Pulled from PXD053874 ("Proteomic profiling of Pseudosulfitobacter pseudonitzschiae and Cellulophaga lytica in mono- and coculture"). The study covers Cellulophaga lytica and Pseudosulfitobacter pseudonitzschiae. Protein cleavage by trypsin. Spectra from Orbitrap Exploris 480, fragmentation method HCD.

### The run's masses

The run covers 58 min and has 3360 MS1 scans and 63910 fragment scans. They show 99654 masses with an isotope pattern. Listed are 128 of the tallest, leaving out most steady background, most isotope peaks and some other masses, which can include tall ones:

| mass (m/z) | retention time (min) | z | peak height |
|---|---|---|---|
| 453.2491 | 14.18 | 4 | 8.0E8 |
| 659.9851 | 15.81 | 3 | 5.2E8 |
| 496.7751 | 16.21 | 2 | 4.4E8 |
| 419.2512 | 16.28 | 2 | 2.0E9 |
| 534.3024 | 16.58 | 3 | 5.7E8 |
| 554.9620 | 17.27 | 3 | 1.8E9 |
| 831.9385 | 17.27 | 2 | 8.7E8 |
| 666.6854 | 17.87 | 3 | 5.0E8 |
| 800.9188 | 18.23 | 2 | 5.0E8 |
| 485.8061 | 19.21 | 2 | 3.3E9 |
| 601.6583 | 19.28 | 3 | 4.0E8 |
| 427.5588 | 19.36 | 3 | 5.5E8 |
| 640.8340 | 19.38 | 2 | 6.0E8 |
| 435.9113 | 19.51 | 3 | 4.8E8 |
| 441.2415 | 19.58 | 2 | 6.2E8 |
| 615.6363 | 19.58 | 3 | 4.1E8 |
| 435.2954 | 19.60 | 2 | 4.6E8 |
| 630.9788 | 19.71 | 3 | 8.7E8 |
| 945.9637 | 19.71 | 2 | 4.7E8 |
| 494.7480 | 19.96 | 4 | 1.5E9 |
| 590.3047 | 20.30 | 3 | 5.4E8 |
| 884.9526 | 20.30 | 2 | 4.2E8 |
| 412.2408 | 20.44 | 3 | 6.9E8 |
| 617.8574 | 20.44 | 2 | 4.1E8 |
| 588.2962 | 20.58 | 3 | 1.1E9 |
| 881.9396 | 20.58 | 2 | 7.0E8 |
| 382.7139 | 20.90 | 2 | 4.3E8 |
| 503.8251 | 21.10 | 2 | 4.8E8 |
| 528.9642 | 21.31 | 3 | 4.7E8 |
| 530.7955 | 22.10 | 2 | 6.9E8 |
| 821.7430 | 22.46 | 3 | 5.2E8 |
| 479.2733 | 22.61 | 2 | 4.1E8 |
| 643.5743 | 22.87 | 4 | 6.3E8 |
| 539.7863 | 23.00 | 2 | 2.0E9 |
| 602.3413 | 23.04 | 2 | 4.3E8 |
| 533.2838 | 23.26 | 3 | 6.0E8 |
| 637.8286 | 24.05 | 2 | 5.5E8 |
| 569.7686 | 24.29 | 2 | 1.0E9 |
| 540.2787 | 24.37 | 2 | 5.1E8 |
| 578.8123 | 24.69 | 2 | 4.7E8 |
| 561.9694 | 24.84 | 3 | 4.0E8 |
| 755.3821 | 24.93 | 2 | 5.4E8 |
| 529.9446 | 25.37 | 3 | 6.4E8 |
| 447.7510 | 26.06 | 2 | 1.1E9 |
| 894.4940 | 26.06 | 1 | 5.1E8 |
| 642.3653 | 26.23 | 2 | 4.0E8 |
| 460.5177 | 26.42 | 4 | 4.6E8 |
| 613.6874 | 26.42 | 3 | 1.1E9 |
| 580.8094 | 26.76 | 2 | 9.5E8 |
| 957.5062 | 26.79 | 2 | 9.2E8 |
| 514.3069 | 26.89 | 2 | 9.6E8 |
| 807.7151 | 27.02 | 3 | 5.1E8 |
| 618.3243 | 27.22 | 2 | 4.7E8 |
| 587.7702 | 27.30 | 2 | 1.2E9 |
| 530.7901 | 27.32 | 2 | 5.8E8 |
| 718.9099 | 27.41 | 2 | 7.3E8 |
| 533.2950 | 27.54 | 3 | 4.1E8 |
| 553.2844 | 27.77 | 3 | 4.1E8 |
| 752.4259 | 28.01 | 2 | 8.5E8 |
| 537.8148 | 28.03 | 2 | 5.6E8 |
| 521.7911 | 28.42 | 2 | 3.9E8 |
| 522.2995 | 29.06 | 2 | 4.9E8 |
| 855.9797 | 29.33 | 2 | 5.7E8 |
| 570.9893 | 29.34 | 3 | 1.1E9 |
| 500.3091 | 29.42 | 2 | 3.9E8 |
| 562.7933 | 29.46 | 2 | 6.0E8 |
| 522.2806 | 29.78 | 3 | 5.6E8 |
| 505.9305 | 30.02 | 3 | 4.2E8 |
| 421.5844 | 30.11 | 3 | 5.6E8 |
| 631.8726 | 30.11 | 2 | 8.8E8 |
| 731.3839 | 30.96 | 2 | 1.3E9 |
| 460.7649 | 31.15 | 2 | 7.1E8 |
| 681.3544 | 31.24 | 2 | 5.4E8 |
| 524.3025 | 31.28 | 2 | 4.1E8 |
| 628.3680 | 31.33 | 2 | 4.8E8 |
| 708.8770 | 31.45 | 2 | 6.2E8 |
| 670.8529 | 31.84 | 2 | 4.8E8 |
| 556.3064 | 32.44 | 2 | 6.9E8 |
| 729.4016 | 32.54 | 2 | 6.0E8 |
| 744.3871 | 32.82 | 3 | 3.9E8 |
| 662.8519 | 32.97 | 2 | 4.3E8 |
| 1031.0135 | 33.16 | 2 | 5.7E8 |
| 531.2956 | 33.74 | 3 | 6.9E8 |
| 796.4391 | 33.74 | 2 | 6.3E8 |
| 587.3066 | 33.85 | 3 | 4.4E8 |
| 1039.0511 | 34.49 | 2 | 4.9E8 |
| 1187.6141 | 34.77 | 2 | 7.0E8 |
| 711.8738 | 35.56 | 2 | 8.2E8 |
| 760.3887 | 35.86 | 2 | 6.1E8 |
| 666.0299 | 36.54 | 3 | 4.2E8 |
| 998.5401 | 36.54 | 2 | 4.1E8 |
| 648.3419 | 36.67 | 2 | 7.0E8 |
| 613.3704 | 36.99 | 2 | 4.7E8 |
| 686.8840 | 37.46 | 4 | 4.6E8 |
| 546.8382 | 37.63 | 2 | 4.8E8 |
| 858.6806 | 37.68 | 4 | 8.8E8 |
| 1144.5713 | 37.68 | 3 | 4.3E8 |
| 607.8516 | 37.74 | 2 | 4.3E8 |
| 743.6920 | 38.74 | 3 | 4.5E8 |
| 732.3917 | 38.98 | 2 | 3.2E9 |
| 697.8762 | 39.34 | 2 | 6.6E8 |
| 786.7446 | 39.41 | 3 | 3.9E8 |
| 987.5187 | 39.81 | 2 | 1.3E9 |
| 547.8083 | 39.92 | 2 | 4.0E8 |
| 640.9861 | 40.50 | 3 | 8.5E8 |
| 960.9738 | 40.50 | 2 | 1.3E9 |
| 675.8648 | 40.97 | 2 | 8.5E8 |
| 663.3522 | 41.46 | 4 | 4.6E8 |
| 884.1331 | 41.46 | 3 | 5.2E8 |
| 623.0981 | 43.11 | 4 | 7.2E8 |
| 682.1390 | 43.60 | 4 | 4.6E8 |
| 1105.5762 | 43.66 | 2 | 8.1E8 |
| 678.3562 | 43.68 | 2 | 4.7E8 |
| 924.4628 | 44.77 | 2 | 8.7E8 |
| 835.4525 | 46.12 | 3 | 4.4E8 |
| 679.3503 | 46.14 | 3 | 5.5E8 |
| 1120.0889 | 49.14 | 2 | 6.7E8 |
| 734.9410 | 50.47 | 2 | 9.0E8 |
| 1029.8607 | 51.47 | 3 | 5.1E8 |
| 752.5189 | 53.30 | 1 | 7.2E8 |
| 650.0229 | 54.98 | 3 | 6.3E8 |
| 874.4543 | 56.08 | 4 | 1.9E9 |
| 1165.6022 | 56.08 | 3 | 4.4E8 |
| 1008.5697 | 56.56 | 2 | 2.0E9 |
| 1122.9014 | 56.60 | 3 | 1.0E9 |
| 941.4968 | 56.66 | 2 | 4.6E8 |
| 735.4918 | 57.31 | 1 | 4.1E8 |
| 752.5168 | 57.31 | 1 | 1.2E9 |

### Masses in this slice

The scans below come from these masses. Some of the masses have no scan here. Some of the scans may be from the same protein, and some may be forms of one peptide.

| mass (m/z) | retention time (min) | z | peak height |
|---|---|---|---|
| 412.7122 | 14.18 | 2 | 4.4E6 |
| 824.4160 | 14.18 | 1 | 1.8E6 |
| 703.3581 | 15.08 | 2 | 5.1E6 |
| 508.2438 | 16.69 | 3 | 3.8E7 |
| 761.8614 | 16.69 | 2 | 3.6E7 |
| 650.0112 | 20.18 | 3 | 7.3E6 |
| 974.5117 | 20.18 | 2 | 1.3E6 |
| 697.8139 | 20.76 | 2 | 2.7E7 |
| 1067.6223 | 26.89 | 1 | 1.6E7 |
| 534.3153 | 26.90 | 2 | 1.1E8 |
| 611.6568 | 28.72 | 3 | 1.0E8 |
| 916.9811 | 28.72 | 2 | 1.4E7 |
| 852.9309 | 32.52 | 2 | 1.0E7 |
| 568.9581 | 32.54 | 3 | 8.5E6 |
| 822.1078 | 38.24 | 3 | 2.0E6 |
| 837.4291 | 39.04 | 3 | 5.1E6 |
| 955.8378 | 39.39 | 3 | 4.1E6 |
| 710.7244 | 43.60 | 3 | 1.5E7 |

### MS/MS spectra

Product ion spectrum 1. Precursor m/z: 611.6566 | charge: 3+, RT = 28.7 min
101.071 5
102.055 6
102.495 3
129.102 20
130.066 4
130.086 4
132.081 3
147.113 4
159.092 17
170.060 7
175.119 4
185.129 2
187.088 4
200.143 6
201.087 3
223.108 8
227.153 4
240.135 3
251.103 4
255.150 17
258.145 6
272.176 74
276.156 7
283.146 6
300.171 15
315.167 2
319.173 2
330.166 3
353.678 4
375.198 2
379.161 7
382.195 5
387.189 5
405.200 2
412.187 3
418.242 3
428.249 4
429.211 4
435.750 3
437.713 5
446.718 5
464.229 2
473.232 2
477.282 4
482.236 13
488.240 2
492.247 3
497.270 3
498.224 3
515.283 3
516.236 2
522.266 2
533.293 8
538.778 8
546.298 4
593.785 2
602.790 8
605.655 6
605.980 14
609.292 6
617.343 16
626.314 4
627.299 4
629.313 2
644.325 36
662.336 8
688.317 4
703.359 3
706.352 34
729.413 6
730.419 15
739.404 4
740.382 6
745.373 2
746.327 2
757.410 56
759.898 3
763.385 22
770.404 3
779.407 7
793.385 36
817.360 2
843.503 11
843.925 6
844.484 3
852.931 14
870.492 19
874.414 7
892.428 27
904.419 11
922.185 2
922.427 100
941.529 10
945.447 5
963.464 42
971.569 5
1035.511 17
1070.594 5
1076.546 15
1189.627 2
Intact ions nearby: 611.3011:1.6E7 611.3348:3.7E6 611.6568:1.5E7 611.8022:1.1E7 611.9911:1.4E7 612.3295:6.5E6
Peptide: KGELSEILAETEKEEK
How sure: 99%
What each peak is: imm. E 102.055; y1-H2O 129.102; y2-NH3++ 130.066; y1-NH3 130.086; y1 147.113; int. LA 185.129; int. AE 201.087; b5++ 258.145; y2 276.156; b3 315.167; int. ELS 330.166; y6++ 382.195; y3-H2O 387.189; y3 405.200; b4 428.249; b8++ 435.750; y7-H2O++ 437.713; y7++ 446.718; y8-H2O++ 473.232; y8++ 482.236; b5-H2O 497.270; b5 515.283; y4 533.293; y9++ 538.778; precursor-H2O+++ 605.655; precursor-NH3+++ 605.980; b6-H2O 626.314; b6-NH3 627.299; b6 644.325; y5 662.336; y12++ 703.359; a7 729.413; b7-H2O 739.404; b7-NH3 740.382; y6-H2O 745.373; b7 757.410; y13++ 759.898; y6 763.385; b14-H2O++ 770.404; b14++ 779.407; b15++ 843.925; y15++ 852.931; b8 870.492; y7-H2O 874.414; y7 892.428; b9 941.529; y8-H2O 945.447; y8 963.464; y9 1076.546; y10 1189.627
Probable second peptide in the scan: WIESPSFAER/2 at m/z 611.30, with y1 175.119; b2 300.171; y3 375.198; b3 429.211; y4 522.266; y6 706.352; y7 793.385; y8 922.427; y9 1035.511

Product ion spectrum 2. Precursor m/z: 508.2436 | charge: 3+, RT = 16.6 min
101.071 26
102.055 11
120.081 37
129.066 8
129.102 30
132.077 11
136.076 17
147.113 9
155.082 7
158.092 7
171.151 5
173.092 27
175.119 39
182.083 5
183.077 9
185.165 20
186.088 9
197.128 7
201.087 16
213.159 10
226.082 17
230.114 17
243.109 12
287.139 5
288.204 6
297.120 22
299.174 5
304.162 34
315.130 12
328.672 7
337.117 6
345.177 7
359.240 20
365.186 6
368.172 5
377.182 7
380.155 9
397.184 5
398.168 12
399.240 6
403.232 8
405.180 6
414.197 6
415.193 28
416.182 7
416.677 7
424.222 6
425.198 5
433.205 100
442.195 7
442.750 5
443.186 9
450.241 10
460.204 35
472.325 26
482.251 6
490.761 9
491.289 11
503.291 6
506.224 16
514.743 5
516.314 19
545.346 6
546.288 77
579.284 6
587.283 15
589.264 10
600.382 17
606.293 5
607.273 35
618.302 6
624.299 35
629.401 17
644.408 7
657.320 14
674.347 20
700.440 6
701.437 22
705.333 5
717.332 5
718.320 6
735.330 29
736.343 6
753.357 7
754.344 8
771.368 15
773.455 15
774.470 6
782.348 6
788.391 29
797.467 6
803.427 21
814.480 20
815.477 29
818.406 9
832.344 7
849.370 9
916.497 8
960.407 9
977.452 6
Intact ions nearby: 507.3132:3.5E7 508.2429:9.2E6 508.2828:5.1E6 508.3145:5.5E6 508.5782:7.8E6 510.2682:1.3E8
Peptide: KSEDFQNQIEER
How sure: 99%
What each peak is: imm. Q 101.071; imm. E 102.055; imm. F 120.081; y1-NH3 158.092; b3++ 173.092; y1 175.119; int. QN 243.109; y2-NH3 287.139; y2 304.162; y5-H2O++ 328.672; b3 345.177; b6++ 368.172; y3-H2O 415.193; y3-NH3 416.182; b7-NH3++ 416.677; y3 433.205; b4-H2O 442.195; b4 460.204; y4 546.288; b5-H2O 589.264; b5 607.273; y5-NH3 657.320; y5 674.347; b6 735.330; y6-NH3 771.368; y6 788.391; b7-NH3 832.344; b7 849.370; b8-NH3 960.407
Probable second peptide in the scan: AENAIINAAK/2 at m/z 507.78, with y1 147.113; b2 201.087; b3 315.130; y4 403.232; y5 516.314; y6 629.401; y7 700.440; y8 814.480

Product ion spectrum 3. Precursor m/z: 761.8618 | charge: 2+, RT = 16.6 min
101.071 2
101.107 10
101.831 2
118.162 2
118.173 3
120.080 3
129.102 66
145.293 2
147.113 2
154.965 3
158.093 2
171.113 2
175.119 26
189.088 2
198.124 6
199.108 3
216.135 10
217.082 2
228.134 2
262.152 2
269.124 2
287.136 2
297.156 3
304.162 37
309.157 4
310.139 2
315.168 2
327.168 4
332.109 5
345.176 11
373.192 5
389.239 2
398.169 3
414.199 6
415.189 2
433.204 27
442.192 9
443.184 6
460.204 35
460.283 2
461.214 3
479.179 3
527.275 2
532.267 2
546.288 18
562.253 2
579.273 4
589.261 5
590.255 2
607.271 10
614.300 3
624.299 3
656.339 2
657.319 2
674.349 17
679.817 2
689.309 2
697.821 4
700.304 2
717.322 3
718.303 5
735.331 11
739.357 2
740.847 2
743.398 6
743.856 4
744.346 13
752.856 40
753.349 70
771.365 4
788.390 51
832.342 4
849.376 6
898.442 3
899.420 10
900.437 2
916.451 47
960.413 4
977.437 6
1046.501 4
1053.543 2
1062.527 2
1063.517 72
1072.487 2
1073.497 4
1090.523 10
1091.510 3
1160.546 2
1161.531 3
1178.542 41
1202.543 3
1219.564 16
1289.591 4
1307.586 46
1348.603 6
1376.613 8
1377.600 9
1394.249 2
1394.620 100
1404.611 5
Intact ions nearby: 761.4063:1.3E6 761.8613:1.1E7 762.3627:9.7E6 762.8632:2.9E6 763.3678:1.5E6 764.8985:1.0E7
The same neutral mass as scan 2, in a different charge state and at about the same time. The peaks in common include scan 2's b6, b7, y1, y2, y3, y4, y5 and y6.
Peptide: KSEDFQNQIEER
How sure: 99%
What each peak is: imm. Q 101.071; a1 101.107; imm. F 120.080; y1-NH3 158.093; y1 175.119; int. SE-CO 189.088; b2-H2O 198.124; b2-NH3 199.108; b2 216.135; int. SE 217.082; y2-NH3 287.136; y2 304.162; b3-H2O 327.168; int. SED 332.109; b3 345.176; y3-H2O 415.189; y3 433.204; b4-H2O 442.192; b4 460.204; int. SEDF 479.179; y8++ 532.267; y4 546.288; b5-H2O 589.261; b5 607.271; y5-H2O 656.339; y5-NH3 657.319; y5 674.349; y11++ 697.821; b6-H2O 717.322; b6-NH3 718.303; b6 735.331; precursor-H2O++ 752.856; precursor-NH3++ 753.349; y6-NH3 771.365; y6 788.390; b7-NH3 832.342; b7 849.376; y7-H2O 898.442; y7-NH3 899.420; y7 916.451; b8-NH3 960.413; b8 977.437; y8-NH3 1046.501; a9 1062.527; y8 1063.517; b9-NH3 1073.497; b9 1090.523; y9-H2O 1160.546; y9-NH3 1161.531; y9 1178.542; b10-NH3 1202.543; b10 1219.564; y10-H2O 1289.591; y10 1307.586; b11 1348.603; y11-H2O 1376.613; y11-NH3 1377.600; y11 1394.620

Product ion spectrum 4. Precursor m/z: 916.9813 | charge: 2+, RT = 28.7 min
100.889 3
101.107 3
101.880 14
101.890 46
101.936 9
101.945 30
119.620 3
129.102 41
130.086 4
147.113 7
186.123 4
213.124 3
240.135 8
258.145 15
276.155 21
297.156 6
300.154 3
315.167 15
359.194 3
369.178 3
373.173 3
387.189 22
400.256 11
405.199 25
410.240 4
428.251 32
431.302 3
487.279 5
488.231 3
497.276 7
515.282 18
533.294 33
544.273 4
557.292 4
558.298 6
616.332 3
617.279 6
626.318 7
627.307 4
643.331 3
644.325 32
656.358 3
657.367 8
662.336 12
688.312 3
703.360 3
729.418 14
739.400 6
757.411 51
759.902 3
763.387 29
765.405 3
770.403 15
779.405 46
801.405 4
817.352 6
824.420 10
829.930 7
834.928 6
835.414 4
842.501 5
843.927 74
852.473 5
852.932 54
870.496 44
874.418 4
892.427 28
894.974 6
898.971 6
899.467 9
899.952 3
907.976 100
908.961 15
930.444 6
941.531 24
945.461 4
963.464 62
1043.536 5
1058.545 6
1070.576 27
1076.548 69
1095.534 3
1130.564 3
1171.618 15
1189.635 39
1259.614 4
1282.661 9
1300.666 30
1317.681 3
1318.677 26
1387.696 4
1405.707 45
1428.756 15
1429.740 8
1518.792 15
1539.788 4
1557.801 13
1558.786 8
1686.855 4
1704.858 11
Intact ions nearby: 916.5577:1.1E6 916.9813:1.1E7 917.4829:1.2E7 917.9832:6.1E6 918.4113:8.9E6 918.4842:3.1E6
Same neutral mass as scan 1, in a different charge state and at about the same time. The peaks in common include scan 1's y6, y7, y8, y9, y10, y12++, y13++ and y15++.
Peptide: KGELSEILAETEKEEK
How sure: 99%
What each peak is: a1 101.107; y1-H2O 129.102; y1-NH3 130.086; y1 147.113; b2 186.123; y2-H2O 258.145; y2 276.155; b3-H2O 297.156; int. GEL 300.154; b3 315.167; int. TEK 359.194; y3-H2O 387.189; a4 400.256; y3 405.199; b4-H2O 410.240; b4 428.251; b5-H2O 497.276; b5 515.282; y4 533.294; a6 616.332; b6-H2O 626.318; b6 644.325; y5 662.336; y12++ 703.360; a7 729.418; b7-H2O 739.400; b7 757.411; y13++ 759.902; y6 763.387; b14-H2O++ 770.403; b14++ 779.405; y14++ 824.420; b15-H2O++ 834.928; b15-NH3++ 835.414; a8 842.501; b15++ 843.927; y15++ 852.932; b8 870.496; y7-H2O 874.418; y7 892.427; precursor-H2O++ 907.976; b9 941.531; y8-H2O 945.461; y8 963.464; y9-H2O 1058.545; b10 1070.576; y9 1076.548; b11 1171.618; y10 1189.635; b12-H2O 1282.661; b12 1300.666; y11 1318.677; y12-H2O 1387.696; y12 1405.707; b13 1428.756; y13 1518.792; b14-H2O 1539.788; b14 1557.801; b15 1686.855; y15 1704.858

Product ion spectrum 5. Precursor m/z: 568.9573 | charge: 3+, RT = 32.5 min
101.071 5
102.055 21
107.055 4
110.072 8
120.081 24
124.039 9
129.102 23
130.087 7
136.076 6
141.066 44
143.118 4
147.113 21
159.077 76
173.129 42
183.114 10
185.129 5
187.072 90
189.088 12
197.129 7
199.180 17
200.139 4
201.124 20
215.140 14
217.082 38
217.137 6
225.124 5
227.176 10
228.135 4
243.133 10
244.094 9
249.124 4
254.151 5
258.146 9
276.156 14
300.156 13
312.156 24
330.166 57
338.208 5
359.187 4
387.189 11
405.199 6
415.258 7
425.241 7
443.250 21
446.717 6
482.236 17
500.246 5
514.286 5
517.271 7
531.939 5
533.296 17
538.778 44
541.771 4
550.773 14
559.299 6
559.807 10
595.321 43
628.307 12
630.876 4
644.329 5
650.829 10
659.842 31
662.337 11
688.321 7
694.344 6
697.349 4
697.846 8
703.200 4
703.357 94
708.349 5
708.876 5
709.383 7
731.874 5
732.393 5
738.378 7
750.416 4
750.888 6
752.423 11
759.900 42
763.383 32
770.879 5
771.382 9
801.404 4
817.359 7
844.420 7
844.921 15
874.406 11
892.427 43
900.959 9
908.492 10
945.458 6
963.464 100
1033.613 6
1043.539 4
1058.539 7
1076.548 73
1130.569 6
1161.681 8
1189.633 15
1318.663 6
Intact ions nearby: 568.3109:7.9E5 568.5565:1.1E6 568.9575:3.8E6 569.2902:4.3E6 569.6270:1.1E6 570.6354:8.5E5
Compared with scan 1, this peptide measures about 128.10 Da lighter. Recurring here: that scan's y7++, y8, y8++, y9, y9++, y10, y12++ and y13++. Moved by the same mass: scan 1's b3 to 187.072 (b2 here), b4 to 300.156 (b3 here), b5 to 387.189 (b4 here).
Peptide: GELSEILAETEKEEK
How sure: 99%
What each peak is: imm. E 102.055; y1-H2O 129.102; y1-NH3 130.087; y1 147.113; a2 159.077; int. LS-CO 173.129; int. LS-H2O 183.114; int. LA 185.129; b2 187.072; int. SE-CO 189.088; int. IL-CO 199.180; int. LS 201.124; int. EL-CO 215.140; int. SE 217.082; int. EL-H2O 225.124; int. IL 227.176; int. EL 243.133; y2-H2O 258.146; y2 276.156; b3 300.156; int. ELS-H2O 312.156; int. ELS 330.166; b4 387.189; y3 405.199; int. LSEI 443.250; y7++ 446.717; y8++ 482.236; y4 533.296; y9++ 538.778; y10++ 595.321; y5-H2O 644.329; y11++ 659.842; y5 662.337; y12++ 703.357; y13-H2O++ 750.888; y13++ 759.900; y6 763.383; b14-H2O++ 770.879; b14-H2O++ 13C 771.382; y7 892.427; y8-H2O 945.458; y8 963.464; y9-H2O 1058.539; y9 1076.548; y10 1189.633

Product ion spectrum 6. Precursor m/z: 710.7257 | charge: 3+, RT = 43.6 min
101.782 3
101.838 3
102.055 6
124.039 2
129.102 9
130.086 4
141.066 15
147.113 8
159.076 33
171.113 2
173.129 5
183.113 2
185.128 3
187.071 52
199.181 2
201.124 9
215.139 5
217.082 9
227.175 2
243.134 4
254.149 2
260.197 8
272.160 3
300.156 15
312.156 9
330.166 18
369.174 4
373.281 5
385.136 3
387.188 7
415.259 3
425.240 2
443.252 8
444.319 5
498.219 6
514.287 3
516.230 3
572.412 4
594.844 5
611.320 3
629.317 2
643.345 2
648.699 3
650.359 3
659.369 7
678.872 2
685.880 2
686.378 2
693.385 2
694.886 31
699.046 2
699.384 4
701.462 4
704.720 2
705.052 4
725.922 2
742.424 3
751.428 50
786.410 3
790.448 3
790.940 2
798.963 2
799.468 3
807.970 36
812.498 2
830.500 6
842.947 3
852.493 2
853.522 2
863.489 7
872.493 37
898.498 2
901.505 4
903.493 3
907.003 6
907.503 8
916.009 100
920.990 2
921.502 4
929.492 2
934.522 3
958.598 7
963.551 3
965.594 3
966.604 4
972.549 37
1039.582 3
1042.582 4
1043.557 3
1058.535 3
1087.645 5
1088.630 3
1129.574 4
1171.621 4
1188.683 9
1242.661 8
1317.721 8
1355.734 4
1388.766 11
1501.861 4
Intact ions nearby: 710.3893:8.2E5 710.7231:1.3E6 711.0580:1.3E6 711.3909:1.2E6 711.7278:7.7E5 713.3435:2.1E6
Relative to scan 5, the neutral mass is about 425.31 Da heavier. Shared peaks include that scan's b2, b3, b4 and y1. Shifted by that mass: that scan's y2 to 701.462 (y6 here), y3 to 830.500 (y7 here), y4 to 958.598 (y8 here), y5 to 1087.645 (y9 here), y6 to 1188.683 (y10 here).
Peptide: GELSEILAETEKEEKALLK
How sure: 99%
What each peak is: imm. E 102.055; y1-H2O 129.102; y1-NH3 130.086; y1 147.113; a2 159.076; int. LS-CO 173.129; int. LS-H2O 183.113; int. LA 185.128; b2 187.071; int. IL-CO 199.181; int. LS 201.124; int. EL-CO 215.139; int. SE 217.082; int. IL 227.175; int. EL 243.134; y2 260.197; a3 272.160; b3 300.156; int. ELS-H2O 312.156; int. ELS 330.166; b4-H2O 369.174; y3 373.281; b4 387.188; int. LSEI 443.252; y4 444.319; b5-H2O 498.219; b5 516.230; y5 572.412; y10++ 594.844; b6 629.317; y17+++ 648.699; y11-H2O++ 650.359; y11++ 659.369; y12-H2O++ 685.880; y12-NH3++ 686.378; y12++ 694.886; y6 701.462; precursor-H2O+++ 704.720; precursor-NH3+++ 705.052; y13-H2O++ 742.424; y13++ 751.428; y14-H2O++ 798.963; y14-H2O++ 13C 799.468; y14++ 807.970; y7 830.500; y15-H2O++ 863.489; y15++ 872.493; y16-H2O++ 907.003; y16-NH3++ 907.503; y16++ 916.009; y8 958.598; y17-H2O++ 963.551; y17++ 972.549; y9 1087.645; y10 1188.683; y11 1317.721; y12 1388.766; y13 1501.861

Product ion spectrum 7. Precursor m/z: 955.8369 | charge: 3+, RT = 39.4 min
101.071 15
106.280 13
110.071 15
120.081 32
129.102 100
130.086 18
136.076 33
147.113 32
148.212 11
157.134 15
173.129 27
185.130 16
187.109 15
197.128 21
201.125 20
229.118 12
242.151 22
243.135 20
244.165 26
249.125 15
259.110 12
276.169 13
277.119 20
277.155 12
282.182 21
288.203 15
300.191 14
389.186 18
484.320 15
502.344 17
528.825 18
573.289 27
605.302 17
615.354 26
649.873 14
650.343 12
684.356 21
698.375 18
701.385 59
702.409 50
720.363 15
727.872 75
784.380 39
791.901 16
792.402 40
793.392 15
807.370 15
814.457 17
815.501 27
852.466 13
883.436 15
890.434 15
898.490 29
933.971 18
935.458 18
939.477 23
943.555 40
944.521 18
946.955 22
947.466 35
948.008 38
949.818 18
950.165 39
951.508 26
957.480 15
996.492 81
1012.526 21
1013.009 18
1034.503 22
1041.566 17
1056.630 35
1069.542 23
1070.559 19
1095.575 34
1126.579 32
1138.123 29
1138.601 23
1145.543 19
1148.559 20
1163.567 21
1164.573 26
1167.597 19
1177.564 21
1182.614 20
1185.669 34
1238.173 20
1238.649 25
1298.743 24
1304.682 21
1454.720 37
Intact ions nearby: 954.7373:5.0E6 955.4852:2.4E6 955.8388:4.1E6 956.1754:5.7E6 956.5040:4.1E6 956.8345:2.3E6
Peptide: EFNSLSKEVEFQELEIQLAEKNIK
How sure: 99%
What each peak is: imm. Q 101.071; imm. F 120.081; y1-H2O 129.102; y1-NH3 130.086; y1 147.113; a2 249.125; b2-H2O 259.110; b2 277.119; y4 502.344; y9++ 528.825; y6 702.409; b13++ 784.380; y7 815.501; b8 935.458; y8 943.555; precursor-H2O+++ 949.818; precursor-NH3+++ 950.165; b9 1034.503; y9 1056.630; y19++ 1138.123; b10-H2O 1145.543; b10 1163.567; b10 13C 1164.573; y10 1185.669; y21++ 1238.173; y11 1298.743

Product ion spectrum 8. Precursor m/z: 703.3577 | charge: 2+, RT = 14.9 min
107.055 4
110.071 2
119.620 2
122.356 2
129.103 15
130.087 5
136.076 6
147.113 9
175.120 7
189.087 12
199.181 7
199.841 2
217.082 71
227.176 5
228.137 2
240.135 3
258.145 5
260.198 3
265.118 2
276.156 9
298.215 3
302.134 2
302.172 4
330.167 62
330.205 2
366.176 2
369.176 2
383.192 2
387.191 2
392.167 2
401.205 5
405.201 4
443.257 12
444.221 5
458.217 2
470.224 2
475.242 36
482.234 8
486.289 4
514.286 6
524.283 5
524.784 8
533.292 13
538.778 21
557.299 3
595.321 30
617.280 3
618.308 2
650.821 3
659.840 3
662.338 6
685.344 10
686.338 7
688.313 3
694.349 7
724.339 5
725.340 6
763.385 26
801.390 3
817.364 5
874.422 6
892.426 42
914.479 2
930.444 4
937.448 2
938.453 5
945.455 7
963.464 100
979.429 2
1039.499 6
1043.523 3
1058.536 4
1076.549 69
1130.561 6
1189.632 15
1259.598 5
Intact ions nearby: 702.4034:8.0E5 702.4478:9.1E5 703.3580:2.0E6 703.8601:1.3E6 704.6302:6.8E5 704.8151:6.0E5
Relative to scan 5, this peptide measures about 299.15 Da lighter. Recurring here: scan 5's y7, y8, y8++, y9, y9++, y10, y10++ and y11++.
Peptide: SEILAETEKEEK
How sure: 99%
What each peak is: y1-H2O 129.103; y1-NH3 130.087; y1 147.113; a2 189.087; int. IL-CO 199.181; b2 217.082; int. IL 227.176; y2-H2O 258.145; y2 276.156; int. ILA 298.215; int. AET 302.134; a3 302.172; b3 330.167; y3-H2O 387.191; y3 405.201; y8++ 482.234; a5 486.289; b5 514.286; y4 533.292; y9++ 538.778; y10++ 595.321; y11++ 659.840; y5 662.338; precursor-H2O++ 694.349; y6 763.385; y7-H2O 874.422; y7 892.426; y8-H2O 945.455; y8 963.464; y9-H2O 1058.536; y9 1076.549; b10 1130.561; y10 1189.632; b11 1259.598

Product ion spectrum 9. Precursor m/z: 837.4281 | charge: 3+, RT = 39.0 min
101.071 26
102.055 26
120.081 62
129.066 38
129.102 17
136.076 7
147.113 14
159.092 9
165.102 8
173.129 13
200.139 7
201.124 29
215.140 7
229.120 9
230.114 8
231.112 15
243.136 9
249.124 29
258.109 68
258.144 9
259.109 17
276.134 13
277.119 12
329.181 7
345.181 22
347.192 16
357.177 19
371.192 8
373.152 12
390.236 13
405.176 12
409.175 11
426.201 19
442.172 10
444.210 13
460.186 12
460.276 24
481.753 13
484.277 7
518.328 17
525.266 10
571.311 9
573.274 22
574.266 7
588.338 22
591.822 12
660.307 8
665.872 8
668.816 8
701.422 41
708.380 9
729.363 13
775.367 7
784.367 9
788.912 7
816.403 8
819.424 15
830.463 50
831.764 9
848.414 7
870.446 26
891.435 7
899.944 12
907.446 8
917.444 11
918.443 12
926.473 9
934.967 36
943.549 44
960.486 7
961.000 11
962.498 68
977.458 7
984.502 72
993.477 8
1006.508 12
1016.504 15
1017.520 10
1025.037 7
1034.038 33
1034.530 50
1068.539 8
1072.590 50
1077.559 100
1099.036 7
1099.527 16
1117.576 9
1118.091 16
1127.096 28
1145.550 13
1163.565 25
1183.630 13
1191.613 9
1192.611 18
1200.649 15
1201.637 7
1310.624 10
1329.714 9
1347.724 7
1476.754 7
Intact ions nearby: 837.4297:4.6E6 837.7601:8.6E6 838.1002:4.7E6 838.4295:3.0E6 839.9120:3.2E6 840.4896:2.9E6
Compared with scan 7, this peptide measures about 355.23 Da lighter. Shared peaks include scan 7's b2, b10, b13++ and y1. Moved by the same mass: scan 7's y6 to 347.192 (y3 here), y7 to 460.276 (y4 here), y8 to 588.338 (y5 here).
Peptide: EFNSLSKEVEFQELEIQLAEK
How sure: 99%
What each peak is: imm. Q 101.071; a1 102.055; imm. F 120.081; y1-H2O 129.102; y1 147.113; a2 249.124; y2-H2O 258.144; b2-H2O 259.109; b2 277.119; y3-H2O 329.181; y3 347.192; int. QEL 371.192; b3-H2O 373.152; int. EFQ 405.176; b4-H2O 460.186; y4 460.276; int. LEIQ 484.277; y5-NH3 571.311; b5-H2O 573.274; y5 588.338; y10-H2O++ 591.822; b6-H2O 660.307; y6 701.422; b13-H2O++ 775.367; b13++ 784.367; y7 830.463; precursor-NH3+++ 831.764; b8-H2O 917.444; b8-H2O 13C 918.443; y8 943.549; y16++ 960.486; b9-H2O 1016.504; b9 1034.530; y9 1072.590; y19++ 1117.576; b10-H2O 1145.550; b10 1163.565; y10-NH3 1183.630; y10 1200.649; b11 1310.624; y11-H2O 1329.714; y11 1347.724; y12 1476.754

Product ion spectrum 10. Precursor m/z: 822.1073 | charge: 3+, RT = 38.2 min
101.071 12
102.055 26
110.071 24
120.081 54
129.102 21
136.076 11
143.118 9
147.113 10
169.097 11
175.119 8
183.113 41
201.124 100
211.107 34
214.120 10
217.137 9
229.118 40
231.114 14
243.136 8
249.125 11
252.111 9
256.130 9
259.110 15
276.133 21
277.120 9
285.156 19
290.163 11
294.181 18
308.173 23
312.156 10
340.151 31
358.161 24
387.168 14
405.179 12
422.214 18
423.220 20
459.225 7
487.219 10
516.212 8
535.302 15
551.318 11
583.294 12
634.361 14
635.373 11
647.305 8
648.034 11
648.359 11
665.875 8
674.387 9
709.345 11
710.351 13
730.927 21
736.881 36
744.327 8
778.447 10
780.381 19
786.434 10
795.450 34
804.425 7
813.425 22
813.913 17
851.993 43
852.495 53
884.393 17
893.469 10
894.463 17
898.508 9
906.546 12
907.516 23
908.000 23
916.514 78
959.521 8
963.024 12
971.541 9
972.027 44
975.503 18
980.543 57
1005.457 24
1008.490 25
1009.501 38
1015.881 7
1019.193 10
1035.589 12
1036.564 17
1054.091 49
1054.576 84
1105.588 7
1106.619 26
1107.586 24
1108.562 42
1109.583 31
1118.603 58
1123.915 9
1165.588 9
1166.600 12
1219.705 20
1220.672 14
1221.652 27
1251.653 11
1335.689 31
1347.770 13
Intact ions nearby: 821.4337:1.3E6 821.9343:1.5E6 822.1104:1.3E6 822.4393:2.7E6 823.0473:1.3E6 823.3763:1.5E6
Peptide: EVEFQELEIQLAEKNIKEFK
How sure: 99%
What each peak is: imm. Q 101.071; a1 102.055; imm. F 120.081; y1-H2O 129.102; y1 147.113; a2 201.124; b2-H2O 211.107; b2 229.118; int. EL 243.136; int. EF-CO 249.125; int. EF-H2O 259.110; int. FQ 276.133; int. EF 277.120; y2 294.181; b3-H2O 340.151; b3 358.161; int. EFQ-H2O 387.168; int. EFQ 405.179; y3 423.220; b4-H2O 487.219; y4 551.318; y11-NH3++ 665.875; y11++ 674.387; y12++ 730.927; b6-H2O 744.327; y6 778.447; y13-H2O++ 786.434; y13++ 795.450; y14++ 851.993; y14++ 13C 852.495; y7 906.546; y15-H2O++ 907.516; y15-NH3++ 908.000; y15++ 916.514; y16-H2O++ 971.541; y16-NH3++ 972.027; y16++ 980.543; y8 1035.589; y17++ 1054.091; y9 1106.619; y18-H2O++ 1109.583; y18++ 1118.603; y10 1219.705; y11 1347.770
Probable second peptide in the scan: GIHNLVDIAGGFAAMR/2 at m/z 821.43, with y1 175.119; b3 308.173; b4 422.214; b5 535.302; y7 709.345; y8 780.381; y9 893.469; y10 1008.490

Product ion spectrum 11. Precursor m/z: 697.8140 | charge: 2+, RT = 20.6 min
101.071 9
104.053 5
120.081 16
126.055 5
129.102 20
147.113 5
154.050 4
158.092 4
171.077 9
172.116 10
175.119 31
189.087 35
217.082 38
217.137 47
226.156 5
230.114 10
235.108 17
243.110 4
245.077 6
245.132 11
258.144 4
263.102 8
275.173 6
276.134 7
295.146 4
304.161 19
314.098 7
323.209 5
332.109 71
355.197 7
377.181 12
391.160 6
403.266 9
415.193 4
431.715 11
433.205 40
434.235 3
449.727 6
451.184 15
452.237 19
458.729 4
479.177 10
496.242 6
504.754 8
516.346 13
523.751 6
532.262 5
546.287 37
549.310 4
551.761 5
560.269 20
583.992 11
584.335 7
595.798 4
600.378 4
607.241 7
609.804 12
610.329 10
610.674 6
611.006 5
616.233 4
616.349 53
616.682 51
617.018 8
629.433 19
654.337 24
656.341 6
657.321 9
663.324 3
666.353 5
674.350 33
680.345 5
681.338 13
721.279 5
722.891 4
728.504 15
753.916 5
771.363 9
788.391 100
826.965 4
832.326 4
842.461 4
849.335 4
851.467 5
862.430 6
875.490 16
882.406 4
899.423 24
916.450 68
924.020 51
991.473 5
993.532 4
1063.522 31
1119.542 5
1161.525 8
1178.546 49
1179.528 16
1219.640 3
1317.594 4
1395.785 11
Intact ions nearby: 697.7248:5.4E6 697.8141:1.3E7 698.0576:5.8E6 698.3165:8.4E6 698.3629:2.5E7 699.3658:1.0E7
Compared with scan 2, the neutral mass is about 128.10 Da lighter. Shared peaks include scan 2's y1, y2, y3, y4, y5 and y6. Moved by the same mass: that scan's b3 to 217.082 (b2 here), b4 to 332.109 (b3 here), b5 to 479.177 (b4 here), b6 to 607.241 (b5 here), b7 to 721.279 (b6 here).
Peptide: SEDFQNQIEER
How sure: 99%
What each peak is: imm. Q 101.071; imm. F 120.081; y1-NH3 158.092; y1 175.119; a2 189.087; b2 217.082; int. DF-CO 235.108; int. QN 243.110; int. ED 245.077; int. DF 263.102; int. FQ 276.134; y2 304.161; b3-H2O 314.098; b3 332.109; int. DFQ 391.160; y3-H2O 415.193; y3 433.205; y7-H2O++ 449.727; a4 451.184; y7++ 458.729; b4 479.177; y8-NH3++ 523.751; y8++ 532.262; y4 546.287; b5 607.241; y5-H2O 656.341; y5-NH3 657.321; y5 674.350; b6 721.279; y6-NH3 771.363; y6 788.391; b7 849.335; y7-NH3 899.423; y7 916.450; y8 1063.522; y9-NH3 1161.525; y9 1178.546
Probable second peptide in the scan: MLPPKEPPTDEQVILKQK/3 at m/z 697.72, with y1 147.113; b2 245.132; y2 275.173; y3 403.266; y5 629.433; y6 728.504; y12 1395.785

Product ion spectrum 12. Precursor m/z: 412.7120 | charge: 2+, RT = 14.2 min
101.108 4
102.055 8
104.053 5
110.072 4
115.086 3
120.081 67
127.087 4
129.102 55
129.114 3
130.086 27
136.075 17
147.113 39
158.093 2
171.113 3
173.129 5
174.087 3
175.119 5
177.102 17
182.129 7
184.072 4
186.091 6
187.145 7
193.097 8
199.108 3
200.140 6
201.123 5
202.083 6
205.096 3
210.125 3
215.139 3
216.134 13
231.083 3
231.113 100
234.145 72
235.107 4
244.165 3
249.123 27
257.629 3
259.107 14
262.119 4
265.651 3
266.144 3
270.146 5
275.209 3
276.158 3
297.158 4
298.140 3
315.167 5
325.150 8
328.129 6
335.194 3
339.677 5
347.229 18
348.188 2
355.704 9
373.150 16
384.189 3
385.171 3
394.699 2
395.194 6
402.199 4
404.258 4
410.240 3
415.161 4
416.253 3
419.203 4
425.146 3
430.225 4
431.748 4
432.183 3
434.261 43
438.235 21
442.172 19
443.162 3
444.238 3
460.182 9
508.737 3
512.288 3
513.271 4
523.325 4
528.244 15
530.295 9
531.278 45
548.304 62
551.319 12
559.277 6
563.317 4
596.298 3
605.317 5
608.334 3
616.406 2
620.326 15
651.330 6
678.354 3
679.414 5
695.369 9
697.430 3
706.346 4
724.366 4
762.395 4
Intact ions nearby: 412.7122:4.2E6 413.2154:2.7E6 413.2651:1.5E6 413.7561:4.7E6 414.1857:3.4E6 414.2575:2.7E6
Peptide: EFNSLSK
How sure: 95%
What each peak is: imm. K 101.108; a1 102.055; imm. F 120.081; y1-H2O 129.102; y1-NH3 130.086; y1 147.113; int. SL-CO 173.129; int. NS-CO 174.087; int. NS-H2O 184.072; int. SL 201.123; int. NS 202.083; y2-H2O 216.134; y2 234.145; a2 249.123; b2-H2O 259.107; int. FN 262.119; y5-H2O++ 265.651; y5-NH3++ 266.144; int. NSL-H2O 297.158; int. NSL 315.167; y6-NH3++ 339.677; y3 347.229; y6++ 348.188; b3-H2O 373.150; int. NSLS 402.199; y4-H2O 416.253; y4 434.261; b4-H2O 460.182; y5-H2O 530.295; y5-NH3 531.278; y5 548.304; y6 695.369

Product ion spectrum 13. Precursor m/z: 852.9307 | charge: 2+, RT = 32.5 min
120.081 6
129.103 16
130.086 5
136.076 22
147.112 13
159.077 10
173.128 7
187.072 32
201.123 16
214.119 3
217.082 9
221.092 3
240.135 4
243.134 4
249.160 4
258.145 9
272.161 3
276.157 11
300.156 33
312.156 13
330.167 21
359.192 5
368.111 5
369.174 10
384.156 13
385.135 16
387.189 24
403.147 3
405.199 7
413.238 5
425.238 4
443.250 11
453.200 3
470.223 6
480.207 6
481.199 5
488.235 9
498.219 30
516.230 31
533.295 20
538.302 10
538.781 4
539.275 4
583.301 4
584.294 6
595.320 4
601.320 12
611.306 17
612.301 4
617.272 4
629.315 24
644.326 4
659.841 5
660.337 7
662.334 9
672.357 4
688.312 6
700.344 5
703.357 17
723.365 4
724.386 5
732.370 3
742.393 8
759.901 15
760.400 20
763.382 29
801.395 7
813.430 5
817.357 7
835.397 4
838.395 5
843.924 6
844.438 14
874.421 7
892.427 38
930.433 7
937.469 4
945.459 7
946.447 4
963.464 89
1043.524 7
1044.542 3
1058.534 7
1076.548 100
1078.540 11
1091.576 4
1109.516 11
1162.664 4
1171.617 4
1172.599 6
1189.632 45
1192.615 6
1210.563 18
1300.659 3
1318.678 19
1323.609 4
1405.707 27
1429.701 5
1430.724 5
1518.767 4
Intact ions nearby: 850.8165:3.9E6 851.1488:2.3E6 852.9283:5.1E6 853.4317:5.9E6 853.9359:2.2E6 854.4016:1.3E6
The same neutral mass as scan 5, in a different charge state and at about the same time. Recurring here: scan 5's y8, y9, y9++, y10, y10++, y11++, y12++ and y13++.
Peptide: GELSEILAETEKEEK
How sure: 99%
What each peak is: y1-H2O 129.103; y1-NH3 130.086; y1 147.112; a2 159.077; int. LS-CO 173.128; b2 187.072; int. LS 201.123; int. SE 217.082; int. EL 243.134; y2-H2O 258.145; a3 272.161; y2 276.157; b3 300.156; int. ELS-H2O 312.156; int. ELS 330.167; a4 359.192; b4-H2O 369.174; b4 387.189; y3 405.199; int. LSEI 443.250; a5 488.235; b5-H2O 498.219; b5 516.230; y4 533.295; y9++ 538.781; y10++ 595.320; a6 601.320; b6-H2O 611.306; b6 629.315; y5-H2O 644.326; y11++ 659.841; y11++ 13C 660.337; y5 662.334; y12++ 703.357; b7-H2O 724.386; b7 742.393; y13++ 759.901; y13++ 13C 760.400; y6 763.382; b8 813.430; precursor-H2O++ 843.924; y7-H2O 874.421; y7 892.427; y8-H2O 945.459; y8-NH3 946.447; y8 963.464; b10 1043.524; y9-H2O 1058.534; y9 1076.548; y10-H2O 1171.617; y10-NH3 1172.599; y10 1189.632; b12 1300.659; y11 1318.678; y12 1405.707; b13 1429.701
Probable second peptide in the scan: GYYITGDVDFENVSK/2 at m/z 853.90, with b2 221.092; b3 384.156; y6 723.365; y7 838.395; y8 937.469; y10 1109.516; y11 1210.563

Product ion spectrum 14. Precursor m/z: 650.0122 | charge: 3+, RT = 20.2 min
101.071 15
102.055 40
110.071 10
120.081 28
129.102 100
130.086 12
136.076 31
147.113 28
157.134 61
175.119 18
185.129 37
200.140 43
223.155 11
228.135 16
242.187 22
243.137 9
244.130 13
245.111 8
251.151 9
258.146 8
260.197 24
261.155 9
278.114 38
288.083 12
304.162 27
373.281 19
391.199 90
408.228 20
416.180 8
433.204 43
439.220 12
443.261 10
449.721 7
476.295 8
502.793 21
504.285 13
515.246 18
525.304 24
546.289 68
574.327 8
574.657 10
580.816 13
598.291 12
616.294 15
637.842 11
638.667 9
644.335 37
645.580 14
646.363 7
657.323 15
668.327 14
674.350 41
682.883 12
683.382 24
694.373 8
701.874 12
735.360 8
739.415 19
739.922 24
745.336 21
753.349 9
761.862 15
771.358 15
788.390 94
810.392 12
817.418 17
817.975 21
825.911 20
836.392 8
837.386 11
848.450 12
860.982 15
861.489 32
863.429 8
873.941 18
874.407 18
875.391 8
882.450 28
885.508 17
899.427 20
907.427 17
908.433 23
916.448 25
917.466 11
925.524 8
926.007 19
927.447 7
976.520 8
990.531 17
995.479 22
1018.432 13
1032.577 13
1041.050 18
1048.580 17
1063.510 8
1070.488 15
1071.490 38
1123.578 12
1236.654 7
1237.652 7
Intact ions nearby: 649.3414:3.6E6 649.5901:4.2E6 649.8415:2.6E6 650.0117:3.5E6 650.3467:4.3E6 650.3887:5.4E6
Compared with scan 3, this peptide measures about 425.31 Da heavier. Shared peaks include that scan's y1, y2, y3, y4, y5, y6, y7 and y8. Shifted by that mass: scan 3's b4 to 885.508 (b8 here), b5 to 1032.577 (b9 here).
Peptide: ALLKKSEDFQNQIEER
How sure: 99%
What each peak is: imm. Q 101.071; imm. E 102.055; imm. F 120.081; a2 157.134; y1 175.119; b2 185.129; y2 304.162; y3-NH3 416.180; y3 433.204; b8++ 443.261; y7-H2O++ 449.721; y4 546.289; b10++ 580.816; b11++ 637.842; precursor-NH3+++ 644.335; y5-NH3 657.323; y5 674.350; b12++ 701.874; y12-NH3++ 753.349; y12++ 761.862; y6-NH3 771.358; y6 788.390; y13++ 825.911; y14-NH3++ 873.941; y14++ 882.450; b8 885.508; y7-NH3 899.427; y7 916.448; b9 1032.577; y8 1063.510

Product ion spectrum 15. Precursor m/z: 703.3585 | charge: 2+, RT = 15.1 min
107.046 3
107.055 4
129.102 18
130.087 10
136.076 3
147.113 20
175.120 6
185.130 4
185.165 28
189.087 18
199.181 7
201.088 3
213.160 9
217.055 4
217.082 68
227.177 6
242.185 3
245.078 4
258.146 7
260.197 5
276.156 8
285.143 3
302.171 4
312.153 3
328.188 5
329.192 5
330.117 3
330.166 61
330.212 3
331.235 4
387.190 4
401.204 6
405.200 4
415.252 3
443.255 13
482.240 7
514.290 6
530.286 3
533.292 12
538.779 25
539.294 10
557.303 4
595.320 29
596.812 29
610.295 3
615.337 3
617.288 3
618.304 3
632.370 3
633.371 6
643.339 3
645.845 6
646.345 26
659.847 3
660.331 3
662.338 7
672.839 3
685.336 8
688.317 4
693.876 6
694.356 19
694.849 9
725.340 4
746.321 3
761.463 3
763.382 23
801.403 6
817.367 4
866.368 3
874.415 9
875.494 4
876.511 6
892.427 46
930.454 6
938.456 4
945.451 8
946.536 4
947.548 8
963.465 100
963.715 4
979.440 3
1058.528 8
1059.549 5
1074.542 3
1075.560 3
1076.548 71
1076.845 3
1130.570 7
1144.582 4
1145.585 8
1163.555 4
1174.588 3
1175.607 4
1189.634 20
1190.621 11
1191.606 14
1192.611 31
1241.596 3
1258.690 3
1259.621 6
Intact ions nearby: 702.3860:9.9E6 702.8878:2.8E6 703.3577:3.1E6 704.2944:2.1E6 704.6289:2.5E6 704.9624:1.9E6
Same precursor as scan 8 and at about the same time. The peaks in common include scan 8's y7, y8, y8++, y9, y9++, y10, y10++ and y11++.
Peptide: SEILAETEKEEK
How sure: 99%
What each peak is: y1-H2O 129.102; y1-NH3 130.087; y1 147.113; int. LA 185.130; a2 189.087; int. IL-CO 199.181; int. AE 201.088; b2 217.082; int. IL 227.177; y2-H2O 258.146; y2 276.156; a3 302.171; b3-H2O 312.153; b3 330.166; y3-H2O 387.190; y3 405.200; b4 443.255; y8++ 482.240; b5 514.290; y4 533.292; y9++ 538.779; y10++ 595.320; a6 615.337; b6 643.339; y11++ 659.847; y5 662.338; precursor-H2O++ 694.356; precursor-NH3++ 694.849; y6 763.382; y7-H2O 874.415; y7 892.427; y8-H2O 945.451; y8 963.465; y9-H2O 1058.528; y9 1076.548; b10 1130.570; y10 1189.634; b11-H2O 1241.596; b11 1259.621

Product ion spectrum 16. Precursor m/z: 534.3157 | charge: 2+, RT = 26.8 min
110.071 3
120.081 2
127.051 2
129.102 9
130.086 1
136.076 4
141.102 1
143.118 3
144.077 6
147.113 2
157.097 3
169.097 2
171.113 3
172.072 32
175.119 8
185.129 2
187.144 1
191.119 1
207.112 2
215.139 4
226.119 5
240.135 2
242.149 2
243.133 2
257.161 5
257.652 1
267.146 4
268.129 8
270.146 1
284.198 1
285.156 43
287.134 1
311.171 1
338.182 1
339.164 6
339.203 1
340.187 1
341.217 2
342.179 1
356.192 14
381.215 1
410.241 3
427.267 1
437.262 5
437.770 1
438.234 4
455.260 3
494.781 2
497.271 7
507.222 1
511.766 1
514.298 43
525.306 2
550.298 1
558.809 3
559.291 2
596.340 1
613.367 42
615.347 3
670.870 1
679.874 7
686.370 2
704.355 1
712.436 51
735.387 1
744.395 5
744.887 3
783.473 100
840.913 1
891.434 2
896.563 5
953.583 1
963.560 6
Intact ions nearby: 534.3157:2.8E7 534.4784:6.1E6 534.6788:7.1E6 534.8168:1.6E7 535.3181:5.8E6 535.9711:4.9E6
Peptide: NGLAVVPIER
How sure: 99%
What each peak is: int. GL-CO 143.118; a2 144.077; int. GL 171.113; b2 172.072; y1 175.119; int. LA 185.129; int. IE-CO 215.139; int. GLA 242.149; int. IE 243.133; a3 257.161; b3-H2O 267.146; b3-NH3 268.129; int. LAV 284.198; b3 285.156; y2-NH3 287.134; b4-H2O 338.182; b4-NH3 339.164; int. PIE 340.187; int. GLAV 341.217; b4 356.192; a5 427.267; b5-NH3 438.234; b5 455.260; y4-NH3 497.271; y4 514.298; precursor-H2O++ 525.306; y5-NH3 596.340; y5 613.367; y6 712.436; y7 783.473; y8 896.563; y9 953.583

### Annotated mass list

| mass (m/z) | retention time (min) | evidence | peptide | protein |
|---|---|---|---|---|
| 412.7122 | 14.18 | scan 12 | EFNSLSK | C4-type zinc ribbon domain-containing protein (F0RAN5) |
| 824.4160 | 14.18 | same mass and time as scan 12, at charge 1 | EFNSLSK | C4-type zinc ribbon domain-containing protein (F0RAN5) |
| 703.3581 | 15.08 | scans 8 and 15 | SEILAETEKEEK | C4-type zinc ribbon domain-containing protein (F0RAN5) |
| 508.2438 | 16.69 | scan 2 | KSEDFQNQIEER | C4-type zinc ribbon domain-containing protein (F0RAN5) |
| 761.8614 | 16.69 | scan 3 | KSEDFQNQIEER | C4-type zinc ribbon domain-containing protein (F0RAN5) |
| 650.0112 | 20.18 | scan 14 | ALLKKSEDFQNQIEER | C4-type zinc ribbon domain-containing protein (F0RAN5) |
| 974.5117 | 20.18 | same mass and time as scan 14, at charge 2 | ALLKKSEDFQNQIEER | C4-type zinc ribbon domain-containing protein (F0RAN5) |
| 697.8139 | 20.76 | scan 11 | SEDFQNQIEER | C4-type zinc ribbon domain-containing protein (F0RAN5) |
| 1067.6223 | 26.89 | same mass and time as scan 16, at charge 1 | NGLAVVPIER | C4-type zinc ribbon domain-containing protein (F0RAN5) |
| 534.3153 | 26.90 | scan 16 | NGLAVVPIER | C4-type zinc ribbon domain-containing protein (F0RAN5) |
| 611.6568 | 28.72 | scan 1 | KGELSEILAETEKEEK | C4-type zinc ribbon domain-containing protein (F0RAN5) |
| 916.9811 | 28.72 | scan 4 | KGELSEILAETEKEEK | C4-type zinc ribbon domain-containing protein (F0RAN5) |
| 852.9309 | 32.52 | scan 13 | GELSEILAETEKEEK | C4-type zinc ribbon domain-containing protein (F0RAN5) |
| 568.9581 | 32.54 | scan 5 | GELSEILAETEKEEK | C4-type zinc ribbon domain-containing protein (F0RAN5) |
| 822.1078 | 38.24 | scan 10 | EVEFQELEIQLAEKNIKEFK | C4-type zinc ribbon domain-containing protein (F0RAN5) |
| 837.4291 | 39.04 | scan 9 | EFNSLSKEVEFQELEIQLAEK | C4-type zinc ribbon domain-containing protein (F0RAN5) |
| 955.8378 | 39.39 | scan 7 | EFNSLSKEVEFQELEIQLAEKNIK | C4-type zinc ribbon domain-containing protein (F0RAN5) |
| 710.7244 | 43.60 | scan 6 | GELSEILAETEKEEKALLK | C4-type zinc ribbon domain-containing protein (F0RAN5) |

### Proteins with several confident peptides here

- Scans 1, 2, 3, 4, 5, 6, 7, 8, 9, 10, 11, 12, 13, 14, 15 and 16: 12 peptides of C4-type zinc ribbon domain-containing protein (Celly_0593, F0RAN5). These scans cover residues 97-123, 151-182 and 196-205 of its 259 residues.